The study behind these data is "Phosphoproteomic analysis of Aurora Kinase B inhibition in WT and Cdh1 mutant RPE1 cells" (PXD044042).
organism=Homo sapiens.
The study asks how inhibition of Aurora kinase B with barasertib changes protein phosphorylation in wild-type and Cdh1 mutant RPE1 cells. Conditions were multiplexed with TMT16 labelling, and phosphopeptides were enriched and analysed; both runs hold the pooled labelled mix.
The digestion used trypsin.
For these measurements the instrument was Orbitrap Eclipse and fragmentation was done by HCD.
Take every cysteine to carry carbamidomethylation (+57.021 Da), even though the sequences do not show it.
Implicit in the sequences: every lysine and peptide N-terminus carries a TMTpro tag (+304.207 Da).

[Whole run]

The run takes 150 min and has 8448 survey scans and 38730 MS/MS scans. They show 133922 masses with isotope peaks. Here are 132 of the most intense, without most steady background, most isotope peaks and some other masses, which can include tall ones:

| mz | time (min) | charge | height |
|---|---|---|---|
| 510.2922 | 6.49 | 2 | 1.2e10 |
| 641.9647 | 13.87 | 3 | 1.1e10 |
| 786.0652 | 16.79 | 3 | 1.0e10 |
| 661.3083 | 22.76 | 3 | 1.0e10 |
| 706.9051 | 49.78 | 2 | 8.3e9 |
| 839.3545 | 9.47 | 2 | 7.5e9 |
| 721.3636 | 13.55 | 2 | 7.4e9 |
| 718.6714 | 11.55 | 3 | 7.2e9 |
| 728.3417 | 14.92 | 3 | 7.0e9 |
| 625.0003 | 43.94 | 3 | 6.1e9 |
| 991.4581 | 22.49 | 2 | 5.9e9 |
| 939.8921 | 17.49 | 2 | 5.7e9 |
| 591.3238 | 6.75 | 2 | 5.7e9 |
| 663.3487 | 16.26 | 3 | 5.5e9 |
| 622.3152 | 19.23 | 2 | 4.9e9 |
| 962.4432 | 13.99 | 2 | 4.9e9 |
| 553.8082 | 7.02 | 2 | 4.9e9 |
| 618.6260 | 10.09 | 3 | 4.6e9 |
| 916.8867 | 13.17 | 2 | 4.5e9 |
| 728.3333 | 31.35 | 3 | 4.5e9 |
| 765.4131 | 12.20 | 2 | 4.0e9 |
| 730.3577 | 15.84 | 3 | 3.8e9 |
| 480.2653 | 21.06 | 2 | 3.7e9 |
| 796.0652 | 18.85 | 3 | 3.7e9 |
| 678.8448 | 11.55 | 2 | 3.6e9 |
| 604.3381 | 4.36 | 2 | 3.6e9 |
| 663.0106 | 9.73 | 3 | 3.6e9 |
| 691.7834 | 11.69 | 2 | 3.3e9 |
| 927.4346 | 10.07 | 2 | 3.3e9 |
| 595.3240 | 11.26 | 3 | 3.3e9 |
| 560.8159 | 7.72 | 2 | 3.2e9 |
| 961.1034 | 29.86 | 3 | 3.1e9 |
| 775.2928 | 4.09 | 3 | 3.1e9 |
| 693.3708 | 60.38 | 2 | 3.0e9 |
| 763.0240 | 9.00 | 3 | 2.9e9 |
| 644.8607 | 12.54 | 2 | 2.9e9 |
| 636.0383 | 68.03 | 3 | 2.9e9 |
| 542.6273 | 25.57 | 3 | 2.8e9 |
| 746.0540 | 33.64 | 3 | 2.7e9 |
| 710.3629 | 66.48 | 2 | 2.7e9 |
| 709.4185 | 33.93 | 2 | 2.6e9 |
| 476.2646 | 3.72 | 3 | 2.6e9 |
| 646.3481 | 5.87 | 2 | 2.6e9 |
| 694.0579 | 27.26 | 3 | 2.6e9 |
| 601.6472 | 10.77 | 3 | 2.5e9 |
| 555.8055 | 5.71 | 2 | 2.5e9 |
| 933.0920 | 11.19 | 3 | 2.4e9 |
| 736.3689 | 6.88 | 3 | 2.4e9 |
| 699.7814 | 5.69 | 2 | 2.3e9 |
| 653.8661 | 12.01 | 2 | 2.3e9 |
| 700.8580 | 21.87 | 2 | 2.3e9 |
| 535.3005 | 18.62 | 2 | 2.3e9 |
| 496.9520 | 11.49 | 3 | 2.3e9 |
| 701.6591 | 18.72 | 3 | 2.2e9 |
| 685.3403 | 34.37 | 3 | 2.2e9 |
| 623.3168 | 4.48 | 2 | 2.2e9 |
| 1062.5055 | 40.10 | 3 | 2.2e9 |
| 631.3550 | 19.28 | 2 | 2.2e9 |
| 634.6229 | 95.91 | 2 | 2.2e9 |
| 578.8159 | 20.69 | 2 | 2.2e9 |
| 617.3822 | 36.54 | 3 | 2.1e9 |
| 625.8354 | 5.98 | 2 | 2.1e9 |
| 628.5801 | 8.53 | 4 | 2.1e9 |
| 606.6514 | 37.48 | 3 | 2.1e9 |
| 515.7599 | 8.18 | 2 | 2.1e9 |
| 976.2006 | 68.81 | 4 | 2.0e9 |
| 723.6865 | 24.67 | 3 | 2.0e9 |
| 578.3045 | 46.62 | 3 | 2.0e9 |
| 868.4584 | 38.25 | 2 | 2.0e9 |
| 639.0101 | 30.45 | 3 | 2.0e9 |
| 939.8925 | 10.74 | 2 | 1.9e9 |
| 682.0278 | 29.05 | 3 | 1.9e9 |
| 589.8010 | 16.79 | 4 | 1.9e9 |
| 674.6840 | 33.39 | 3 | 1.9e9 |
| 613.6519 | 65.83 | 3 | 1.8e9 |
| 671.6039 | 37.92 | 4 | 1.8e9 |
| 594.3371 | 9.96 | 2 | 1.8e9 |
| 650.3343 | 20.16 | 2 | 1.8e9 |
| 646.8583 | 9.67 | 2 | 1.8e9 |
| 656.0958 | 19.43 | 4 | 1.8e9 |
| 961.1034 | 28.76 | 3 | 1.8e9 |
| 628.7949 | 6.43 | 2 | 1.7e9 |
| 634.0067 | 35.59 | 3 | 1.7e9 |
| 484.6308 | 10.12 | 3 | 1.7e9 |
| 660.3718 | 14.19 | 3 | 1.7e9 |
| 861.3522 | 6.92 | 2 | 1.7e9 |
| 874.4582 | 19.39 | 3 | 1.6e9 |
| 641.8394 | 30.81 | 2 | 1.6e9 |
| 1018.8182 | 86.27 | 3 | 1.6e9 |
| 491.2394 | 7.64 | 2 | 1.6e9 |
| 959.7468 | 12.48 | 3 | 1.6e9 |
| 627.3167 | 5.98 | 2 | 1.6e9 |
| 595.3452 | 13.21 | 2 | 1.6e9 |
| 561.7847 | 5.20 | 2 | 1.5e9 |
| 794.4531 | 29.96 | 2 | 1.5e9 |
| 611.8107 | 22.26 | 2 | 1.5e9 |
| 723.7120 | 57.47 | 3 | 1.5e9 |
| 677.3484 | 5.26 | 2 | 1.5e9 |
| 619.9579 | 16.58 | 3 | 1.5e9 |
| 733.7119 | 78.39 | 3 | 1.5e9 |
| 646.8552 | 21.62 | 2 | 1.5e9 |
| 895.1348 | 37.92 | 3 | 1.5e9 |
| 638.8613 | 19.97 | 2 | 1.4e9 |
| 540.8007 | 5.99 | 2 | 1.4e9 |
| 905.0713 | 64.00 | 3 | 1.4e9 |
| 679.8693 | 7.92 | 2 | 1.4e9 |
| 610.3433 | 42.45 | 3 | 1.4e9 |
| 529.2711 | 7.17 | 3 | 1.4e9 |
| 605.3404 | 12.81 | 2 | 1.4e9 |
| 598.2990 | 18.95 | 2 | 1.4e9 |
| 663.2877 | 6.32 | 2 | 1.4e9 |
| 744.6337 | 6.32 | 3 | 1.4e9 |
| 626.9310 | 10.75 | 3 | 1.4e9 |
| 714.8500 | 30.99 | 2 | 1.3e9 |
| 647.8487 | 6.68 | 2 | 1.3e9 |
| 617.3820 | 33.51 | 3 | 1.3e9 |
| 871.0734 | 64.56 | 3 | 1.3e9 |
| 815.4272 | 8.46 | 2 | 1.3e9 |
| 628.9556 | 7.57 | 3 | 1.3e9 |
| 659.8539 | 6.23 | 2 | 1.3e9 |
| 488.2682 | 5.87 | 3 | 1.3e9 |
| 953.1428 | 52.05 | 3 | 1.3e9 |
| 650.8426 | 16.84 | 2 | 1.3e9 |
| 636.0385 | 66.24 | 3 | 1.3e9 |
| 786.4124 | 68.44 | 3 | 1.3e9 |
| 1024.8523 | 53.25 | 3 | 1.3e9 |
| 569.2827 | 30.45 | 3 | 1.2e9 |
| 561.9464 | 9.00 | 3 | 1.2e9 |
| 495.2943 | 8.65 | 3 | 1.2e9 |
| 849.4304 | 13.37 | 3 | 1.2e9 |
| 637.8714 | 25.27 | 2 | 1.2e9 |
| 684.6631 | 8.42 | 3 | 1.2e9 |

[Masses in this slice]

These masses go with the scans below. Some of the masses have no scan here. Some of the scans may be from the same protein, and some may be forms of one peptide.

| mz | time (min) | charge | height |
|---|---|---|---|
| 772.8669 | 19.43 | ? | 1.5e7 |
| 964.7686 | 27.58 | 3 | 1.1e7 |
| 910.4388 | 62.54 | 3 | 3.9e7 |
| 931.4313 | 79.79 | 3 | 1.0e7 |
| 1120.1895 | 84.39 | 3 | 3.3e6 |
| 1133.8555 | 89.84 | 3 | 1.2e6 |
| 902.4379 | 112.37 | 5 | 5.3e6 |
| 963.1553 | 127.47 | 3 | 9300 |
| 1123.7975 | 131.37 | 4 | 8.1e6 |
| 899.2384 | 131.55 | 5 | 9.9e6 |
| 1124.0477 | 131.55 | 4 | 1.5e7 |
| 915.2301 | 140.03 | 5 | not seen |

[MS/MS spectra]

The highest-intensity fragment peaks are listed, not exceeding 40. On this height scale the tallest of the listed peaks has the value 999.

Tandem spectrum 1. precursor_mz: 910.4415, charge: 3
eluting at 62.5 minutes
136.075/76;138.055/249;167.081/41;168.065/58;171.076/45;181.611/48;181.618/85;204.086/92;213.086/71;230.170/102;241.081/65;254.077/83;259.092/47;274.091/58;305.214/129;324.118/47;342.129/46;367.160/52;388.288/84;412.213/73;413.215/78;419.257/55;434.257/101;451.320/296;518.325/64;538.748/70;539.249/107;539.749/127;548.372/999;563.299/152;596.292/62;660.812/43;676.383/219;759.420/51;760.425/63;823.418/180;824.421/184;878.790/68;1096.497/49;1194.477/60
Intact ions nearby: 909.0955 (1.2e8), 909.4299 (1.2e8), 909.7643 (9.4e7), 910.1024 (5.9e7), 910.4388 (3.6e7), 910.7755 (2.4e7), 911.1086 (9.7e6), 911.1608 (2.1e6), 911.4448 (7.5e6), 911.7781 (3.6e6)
Putative peptide: EELM[+15.9949]SS[+79.9663]DLEETAGSTSIPK picked at isotope +1 (prob. 20%); alternatively EELM[+15.9949]SSDLEETAGSTS[+79.9663]IPK picked at isotope +1 (prob. 15%); alternatively EELM[+15.9949]SSDLEETAGS[+79.9663]TSIPK picked at isotope +1 (prob. 15%); alternatively EELM[+15.9949]SSDLEETAGST[+79.9663]SIPK picked at isotope +1 (prob. 10%)
The fragments leave the site open.
Marked peaks (best match): int(EE-H2O) (241.081), int(EE) (259.092), tag ion (305.214), b_1 (434.257), y_1 (451.320), y_2 (548.372), b_2 (563.299), b_3 (676.383), b_4-CH4SO (759.420), b_4-CH4SO iso1 (760.425), b_4 (823.418), b_4 iso1 (824.421)

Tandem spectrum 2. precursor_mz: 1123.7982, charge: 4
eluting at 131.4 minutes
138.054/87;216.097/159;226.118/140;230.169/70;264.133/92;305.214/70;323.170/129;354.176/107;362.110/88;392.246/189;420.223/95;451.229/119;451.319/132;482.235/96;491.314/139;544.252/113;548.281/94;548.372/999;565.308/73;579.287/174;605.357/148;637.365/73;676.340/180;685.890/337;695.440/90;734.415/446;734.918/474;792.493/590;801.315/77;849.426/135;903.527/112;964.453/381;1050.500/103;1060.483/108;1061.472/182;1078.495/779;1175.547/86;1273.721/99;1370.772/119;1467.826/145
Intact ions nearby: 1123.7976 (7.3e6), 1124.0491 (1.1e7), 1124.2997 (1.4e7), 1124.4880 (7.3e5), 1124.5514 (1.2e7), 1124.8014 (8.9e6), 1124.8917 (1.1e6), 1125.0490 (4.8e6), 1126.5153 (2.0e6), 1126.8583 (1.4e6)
Putative peptide: SVNEDDNPPS[+79.9663]PIGGDMMDSLISQLQPPPQQQPFPK (prob. 75%); alternatively SVNEDDNPPSPIGGDMMDS[+79.9663]LISQLQPPPQQQPFPK (prob. 10%); alternatively SVNEDDNPPSPIGGDMMDSLIS[+79.9663]QLQPPPQQQPFPK (prob. 5%)
The fragments leave the site open.
Marked peaks (best match): int(SQ) (216.097), int(QP) (226.118), tag ion (305.214), int(QPP) (323.170), int(PQQ) (354.176), int(PPS[+79.9663]) (362.110), b_1 (392.246), int(QPPP) (420.223), int(PPQQ) (451.229), y_1 (451.319), int(PQQQ) (482.235), b_2 (491.314), int(PPPQQ) (548.281), y_2 (548.372), int(PPQQQ) (579.287), b_3 (605.357), y_8++ (637.365), int(PPPQQQ) (676.340), y_9++ (685.890), y_3 (695.440), y_4 (792.493), b_5 (849.426), y_5-NH3 (903.527), b_6 (964.453), a_7 (1050.500), b_7-H2O (1060.483), b_7-NH3 (1061.472), b_7 (1078.495), b_8 (1175.547), y_8 (1273.721), y_9 (1370.772), y_10 (1467.826)

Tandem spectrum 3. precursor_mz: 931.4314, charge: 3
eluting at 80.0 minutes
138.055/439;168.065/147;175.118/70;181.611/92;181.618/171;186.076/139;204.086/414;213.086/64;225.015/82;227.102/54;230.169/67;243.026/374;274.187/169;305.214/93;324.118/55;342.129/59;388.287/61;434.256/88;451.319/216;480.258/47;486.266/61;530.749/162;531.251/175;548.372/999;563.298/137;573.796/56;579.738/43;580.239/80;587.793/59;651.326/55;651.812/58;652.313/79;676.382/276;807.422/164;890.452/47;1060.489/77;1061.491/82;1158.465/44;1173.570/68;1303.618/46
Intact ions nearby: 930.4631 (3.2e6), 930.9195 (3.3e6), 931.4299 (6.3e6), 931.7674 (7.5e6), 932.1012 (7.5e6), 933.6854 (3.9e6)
Putative peptide: EELMS[+79.9663]S[+79.9663]DLEETAGSTSIPK (prob. 55%); alternatively EELMS[+79.9663]SDLEETAGSTS[+79.9663]IPK (prob. 10%); alternatively EELMS[+79.9663]SDLEETAGS[+79.9663]TSIPK (prob. 5%); alternatively EELMS[+79.9663]SDLEETAGST[+79.9663]SIPK (prob. 5%)
The fragments leave the site open.
Marked peaks (best match): tag ion (305.214), b_1 (434.256), y_1 (451.319), y_2 (548.372), b_2 (563.298), b_3 (676.382), b_4 (807.422), b_7-H3PO4 (1158.465)

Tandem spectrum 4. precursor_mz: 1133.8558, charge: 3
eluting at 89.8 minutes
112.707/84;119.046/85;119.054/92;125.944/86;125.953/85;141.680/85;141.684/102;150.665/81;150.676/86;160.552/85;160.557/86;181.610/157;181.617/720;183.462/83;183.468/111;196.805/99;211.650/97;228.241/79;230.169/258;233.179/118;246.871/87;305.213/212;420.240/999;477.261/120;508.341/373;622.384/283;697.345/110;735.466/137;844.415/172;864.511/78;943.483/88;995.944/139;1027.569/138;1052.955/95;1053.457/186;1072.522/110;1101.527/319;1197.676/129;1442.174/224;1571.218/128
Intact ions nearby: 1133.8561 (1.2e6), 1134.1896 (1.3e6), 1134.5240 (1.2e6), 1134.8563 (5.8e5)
Putative peptide: no confident match

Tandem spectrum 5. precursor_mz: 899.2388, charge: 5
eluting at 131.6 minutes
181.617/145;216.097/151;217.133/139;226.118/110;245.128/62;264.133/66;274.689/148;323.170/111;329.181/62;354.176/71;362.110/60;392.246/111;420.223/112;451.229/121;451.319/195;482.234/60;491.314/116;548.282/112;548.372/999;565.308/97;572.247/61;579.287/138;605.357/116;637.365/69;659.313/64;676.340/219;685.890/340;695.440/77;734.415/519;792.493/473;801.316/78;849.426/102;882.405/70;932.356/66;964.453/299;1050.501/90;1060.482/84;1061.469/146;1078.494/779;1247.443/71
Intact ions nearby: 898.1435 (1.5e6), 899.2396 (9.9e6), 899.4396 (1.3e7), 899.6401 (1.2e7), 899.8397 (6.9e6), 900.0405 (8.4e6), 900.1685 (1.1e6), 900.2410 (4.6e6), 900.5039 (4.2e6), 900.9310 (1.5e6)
Putative peptide: SVNEDDNPPS[+79.9663]PIGGDMMDSLISQLQPPPQQQPFPK (prob. 70%); alternatively SVNEDDNPPSPIGGDMMDS[+79.9663]LISQLQPPPQQQPFPK (prob. 10%); alternatively SVNEDDNPPSPIGGDMMDSLIS[+79.9663]QLQPPPQQQPFPK (prob. 10%)
The fragments leave the site open.
Marked peaks (best match): int(SQ) (216.097), int(PF-CO) (217.133), int(QP) (226.118), int(PF) (245.128), y_2++ (274.689), int(QPP) (323.170), int(ISQ) (329.181), int(PQQ) (354.176), int(PPS[+79.9663]) (362.110), b_1 (392.246), int(QPPP) (420.223), int(PPQQ) (451.229), y_1 (451.319), int(PQQQ) (482.234), b_2 (491.314), int(PPPQQ) (548.282), y_2 (548.372), int(PPS[+79.9663]PI) (572.247), int(PPQQQ) (579.287), b_3 (605.357), y_8++ (637.365), int(PPPQQQ) (676.340), y_9++ (685.890), y_3 (695.440), y_10++ (734.415), y_4 (792.493), b_5 (849.426), b_6 (964.453), a_7 (1050.501), b_7-H2O (1060.482), b_7-NH3 (1061.469), b_7 (1078.494)

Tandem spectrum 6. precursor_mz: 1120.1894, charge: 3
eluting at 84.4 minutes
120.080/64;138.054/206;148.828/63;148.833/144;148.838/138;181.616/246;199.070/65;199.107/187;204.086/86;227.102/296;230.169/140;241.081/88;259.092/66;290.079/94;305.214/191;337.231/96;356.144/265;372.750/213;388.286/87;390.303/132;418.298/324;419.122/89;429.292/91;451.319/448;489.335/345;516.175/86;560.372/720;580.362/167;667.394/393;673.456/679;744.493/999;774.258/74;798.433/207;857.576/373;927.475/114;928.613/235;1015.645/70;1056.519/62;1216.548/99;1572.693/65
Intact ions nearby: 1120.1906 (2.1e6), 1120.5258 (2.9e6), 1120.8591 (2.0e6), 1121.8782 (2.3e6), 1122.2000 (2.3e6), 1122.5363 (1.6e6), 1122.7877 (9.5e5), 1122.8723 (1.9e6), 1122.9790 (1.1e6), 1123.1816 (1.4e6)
Putative peptide: LAALALASSENSSST[+79.9663]PEECEEMSEK (prob. 30%); alternatively LAALALASS[+79.9663]ENSSSTPEECEEMSEK (prob. 25%); alternatively LAALALASSENS[+79.9663]SSTPEECEEMSEK (prob. 15%); alternatively LAALALASSENSS[+79.9663]STPEECEEMSEK (prob. 15%)
The fragments leave the site open.
Marked peaks (best match): int(PE-CO) (199.107), int(PE) (227.102), int(EE-H2O) (241.081), int(EE) (259.092), int(EC) (290.079), tag ion (305.214), int(PEE) (356.144), a_1 (390.303), b_1 (418.298), int(EEC) (419.122), y_1 (451.319), b_2 (489.335), int(PEEC) (516.175), b_3 (560.372), y_2 (580.362), y_3 (667.394), b_4 (673.456), b_5 (744.493), int(PEECEE) (774.258), y_4 (798.433), b_6 (857.576), y_5 (927.475), b_7 (928.613), b_8 (1015.645), y_6 (1056.519), y_7 (1216.548)

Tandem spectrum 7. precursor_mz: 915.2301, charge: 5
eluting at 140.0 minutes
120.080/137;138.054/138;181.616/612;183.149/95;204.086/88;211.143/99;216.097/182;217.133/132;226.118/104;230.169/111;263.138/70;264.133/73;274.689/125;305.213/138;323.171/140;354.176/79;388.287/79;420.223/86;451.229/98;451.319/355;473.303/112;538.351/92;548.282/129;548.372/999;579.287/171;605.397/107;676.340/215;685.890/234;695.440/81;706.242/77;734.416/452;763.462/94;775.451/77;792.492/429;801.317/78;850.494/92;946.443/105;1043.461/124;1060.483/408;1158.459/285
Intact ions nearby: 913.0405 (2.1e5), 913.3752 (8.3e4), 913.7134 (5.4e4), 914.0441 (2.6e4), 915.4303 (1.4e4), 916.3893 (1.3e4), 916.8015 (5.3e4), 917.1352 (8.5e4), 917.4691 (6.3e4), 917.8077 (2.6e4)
Putative peptide: S[+79.9663]VNEDDNPPS[+79.9663]PIGGDMMDSLISQLQPPPQQQPFPK (prob. 75%); alternatively S[+79.9663]VNEDDNPPSPIGGDMMDS[+79.9663]LISQLQPPPQQQPFPK (prob. 10%); alternatively S[+79.9663]VNEDDNPPSPIGGDMMDSLIS[+79.9663]QLQPPPQQQPFPK (prob. 5%)
The fragments leave the site open.
Marked peaks (best match): immonium F (120.080), int(PI-CO) (183.149), int(PI) (211.143), int(SQ) (216.097), int(QP) (226.118), y_2++ (274.689), tag ion (305.213), int(QPP) (323.171), int(PQQ) (354.176), int(QPPP) (420.223), int(PPQQ) (451.229), y_1 (451.319), b_2-H3PO4 (473.303), int(PPPQQ) (548.282), y_2 (548.372), int(PPQQQ) (579.287), int(PPPQQQ) (676.340), y_9++ (685.890), y_3 (695.440), y_10++ (734.416), y_4 (792.492), b_6-H3PO4 (946.443), b_7-H3PO4 (1060.483), b_7 (1158.459)

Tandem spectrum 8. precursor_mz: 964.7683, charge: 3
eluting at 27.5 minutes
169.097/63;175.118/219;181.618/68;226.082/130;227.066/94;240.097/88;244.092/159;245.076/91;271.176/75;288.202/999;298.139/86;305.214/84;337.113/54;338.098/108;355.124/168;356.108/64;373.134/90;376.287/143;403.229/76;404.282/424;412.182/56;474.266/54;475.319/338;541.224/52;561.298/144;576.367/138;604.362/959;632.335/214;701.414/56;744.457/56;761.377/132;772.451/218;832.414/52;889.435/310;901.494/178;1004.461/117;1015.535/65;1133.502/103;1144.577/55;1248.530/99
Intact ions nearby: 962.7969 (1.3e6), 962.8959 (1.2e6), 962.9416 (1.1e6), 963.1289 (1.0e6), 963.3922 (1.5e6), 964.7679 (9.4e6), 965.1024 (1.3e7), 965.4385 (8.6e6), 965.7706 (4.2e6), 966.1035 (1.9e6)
Putative peptide: unassigned

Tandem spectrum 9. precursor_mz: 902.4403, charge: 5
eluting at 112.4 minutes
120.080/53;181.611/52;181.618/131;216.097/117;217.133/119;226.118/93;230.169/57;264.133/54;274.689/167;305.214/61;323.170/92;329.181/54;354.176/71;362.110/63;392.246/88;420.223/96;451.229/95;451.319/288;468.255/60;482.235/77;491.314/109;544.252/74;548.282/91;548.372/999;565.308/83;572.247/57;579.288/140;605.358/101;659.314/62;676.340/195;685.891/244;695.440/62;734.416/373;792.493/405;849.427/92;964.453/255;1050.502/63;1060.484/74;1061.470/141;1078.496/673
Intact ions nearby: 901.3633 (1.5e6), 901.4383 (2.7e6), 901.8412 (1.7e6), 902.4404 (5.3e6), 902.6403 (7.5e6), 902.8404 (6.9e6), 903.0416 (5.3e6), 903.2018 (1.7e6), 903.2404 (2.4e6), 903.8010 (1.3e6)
Putative peptide: SVNEDDNPPS[+79.9663]PIGGDM[+15.9949]MDSLISQLQPPPQQQPFPK (prob. 40%); alternatively SVNEDDNPPS[+79.9663]PIGGDMM[+15.9949]DSLISQLQPPPQQQPFPK (prob. 40%); alternatively SVNEDDNPPSPIGGDM[+15.9949]MDS[+79.9663]LISQLQPPPQQQPFPK (prob. 5%); alternatively SVNEDDNPPSPIGGDM[+15.9949]MDSLIS[+79.9663]QLQPPPQQQPFPK (prob. 5%)
The fragments leave the site open.
Marked peaks (best match): immonium F (120.080), int(SQ) (216.097), int(QP) (226.118), y_2++ (274.689), tag ion (305.214), int(QPP) (323.170), int(ISQ) (329.181), int(PQQ) (354.176), int(PPS[+79.9663]) (362.110), b_1 (392.246), int(QPPP) (420.223), int(PPQQ) (451.229), y_1 (451.319), int(PQQQ) (482.235), b_2 (491.314), int(PPPQQ) (548.282), y_2 (548.372), int(PPS[+79.9663]PI) (572.247), int(PPQQQ) (579.288), b_3 (605.358), int(PPPQQQ) (676.340), y_9++ (685.891), y_3 (695.440), y_10++ (734.416), y_4 (792.493), b_5 (849.427), b_6 (964.453), a_7 (1050.502), b_7-H2O (1060.484), b_7-NH3 (1061.470), b_7 (1078.496)

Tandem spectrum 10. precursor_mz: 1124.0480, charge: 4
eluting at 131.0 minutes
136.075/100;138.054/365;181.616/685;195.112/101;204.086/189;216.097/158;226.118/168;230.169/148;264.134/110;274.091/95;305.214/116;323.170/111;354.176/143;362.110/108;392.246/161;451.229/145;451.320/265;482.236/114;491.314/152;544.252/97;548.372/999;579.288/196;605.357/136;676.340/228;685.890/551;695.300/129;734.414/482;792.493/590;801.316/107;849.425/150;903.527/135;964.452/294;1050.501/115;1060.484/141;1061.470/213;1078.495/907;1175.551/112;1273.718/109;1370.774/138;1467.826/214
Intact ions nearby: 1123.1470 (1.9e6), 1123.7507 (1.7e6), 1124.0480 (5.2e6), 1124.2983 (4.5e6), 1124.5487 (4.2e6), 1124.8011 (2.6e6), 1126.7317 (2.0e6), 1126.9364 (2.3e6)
Putative peptide: SVNEDDNPPS[+79.9663]PIGGDMMDSLISQLQPPPQQQPFPK picked at isotope +1 (prob. 75%); alternatively SVNEDDNPPSPIGGDMMDS[+79.9663]LISQLQPPPQQQPFPK picked at isotope +1 (prob. 10%); alternatively SVNEDDNPPSPIGGDMMDSLIS[+79.9663]QLQPPPQQQPFPK picked at isotope +1 (prob. 5%)
The fragments leave the site open.
Marked peaks (best match): int(PP) (195.112), int(SQ) (216.097), int(QP) (226.118), tag ion (305.214), int(QPP) (323.170), int(PQQ) (354.176), int(PPS[+79.9663]) (362.110), b_1 (392.246), int(PPQQ) (451.229), y_1 (451.320), int(PQQQ) (482.236), b_2 (491.314), y_2 (548.372), int(PPQQQ) (579.288), b_3 (605.357), int(PPPQQQ) (676.340), y_9++ (685.890), y_4 (792.493), b_5 (849.425), y_5-NH3 (903.527), b_6 (964.452), a_7 (1050.501), b_7-H2O (1060.484), b_7-NH3 (1061.470), b_7 (1078.495), b_8 (1175.551), y_8 (1273.718), y_9 (1370.774), y_10 (1467.826)

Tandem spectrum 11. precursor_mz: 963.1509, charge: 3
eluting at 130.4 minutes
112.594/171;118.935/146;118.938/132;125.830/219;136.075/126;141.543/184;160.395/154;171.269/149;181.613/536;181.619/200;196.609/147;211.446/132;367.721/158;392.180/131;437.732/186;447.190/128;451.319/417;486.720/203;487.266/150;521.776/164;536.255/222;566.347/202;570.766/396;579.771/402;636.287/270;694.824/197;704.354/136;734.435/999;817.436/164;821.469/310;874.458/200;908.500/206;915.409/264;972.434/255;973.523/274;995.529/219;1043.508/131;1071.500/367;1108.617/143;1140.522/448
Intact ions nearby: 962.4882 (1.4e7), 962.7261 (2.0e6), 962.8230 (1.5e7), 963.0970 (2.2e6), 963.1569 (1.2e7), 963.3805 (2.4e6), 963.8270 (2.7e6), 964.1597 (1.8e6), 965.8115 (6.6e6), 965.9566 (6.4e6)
Putative peptide: SES[+79.9663]GGLGVSMVEYVLSSSPADK (prob. 50%); alternatively S[+79.9663]ESGGLGVSMVEYVLSSSPADK (prob. 45%)
The fragments leave the site open.
Marked peaks (best match): immonium Y (136.075), y_4++ (367.721), int(VEY) (392.180), int(SMVE) (447.190), y_1 (451.319), y_2 (566.347), b_5-H3PO4 (704.354), y_4 (734.435), b_6-H3PO4 (817.436), y_5 (821.469), b_7-H3PO4 (874.458), y_6 (908.500), b_6 (915.409), b_7 (972.434), b_8-H3PO4 (973.523), y_7 (995.529), a_8 (1043.508), b_8 (1071.500), y_8 (1108.617), b_9-H2O (1140.522)

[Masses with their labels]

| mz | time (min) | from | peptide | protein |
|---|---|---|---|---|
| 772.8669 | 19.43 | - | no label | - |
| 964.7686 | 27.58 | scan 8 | no label | - |
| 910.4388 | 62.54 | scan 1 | EELM[+15.9949]SS[+79.9663]DLEETAGSTSIPK picked at isotope +1 (only a guess) | NOP56, if the peptide is right |
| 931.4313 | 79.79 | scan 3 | EELMS[+79.9663]S[+79.9663]DLEETAGSTSIPK (uncertain) | NOP56, if the peptide is right |
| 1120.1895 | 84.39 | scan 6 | LAALALASSENSSST[+79.9663]PEECEEMSEK (site uncertain) | NOP56 |
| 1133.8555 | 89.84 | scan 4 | no label | - |
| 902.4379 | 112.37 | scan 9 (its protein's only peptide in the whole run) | SVNEDDNPPS[+79.9663]PIGGDM[+15.9949]MDSLISQLQPPPQQQPFPK (site uncertain) | MED14 (rests on one peptide) |
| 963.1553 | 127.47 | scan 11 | SES[+79.9663]GGLGVSMVEYVLSSSPADK (site uncertain) | PUM2 |
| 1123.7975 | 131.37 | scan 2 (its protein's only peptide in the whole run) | SVNEDDNPPS[+79.9663]PIGGDMMDSLISQLQPPPQQQPFPK (site uncertain) | MED14 (rests on one peptide) |
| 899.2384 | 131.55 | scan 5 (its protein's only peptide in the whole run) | SVNEDDNPPS[+79.9663]PIGGDMMDSLISQLQPPPQQQPFPK (site uncertain) | MED14 (rests on one peptide) |
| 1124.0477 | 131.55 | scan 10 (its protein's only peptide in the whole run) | SVNEDDNPPS[+79.9663]PIGGDMMDSLISQLQPPPQQQPFPK picked at isotope +1 (site uncertain) | MED14 (rests on one peptide) |
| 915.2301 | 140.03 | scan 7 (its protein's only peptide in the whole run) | S[+79.9663]VNEDDNPPS[+79.9663]PIGGDMMDSLISQLQPPPQQQPFPK (site uncertain) | MED14 (rests on one peptide) |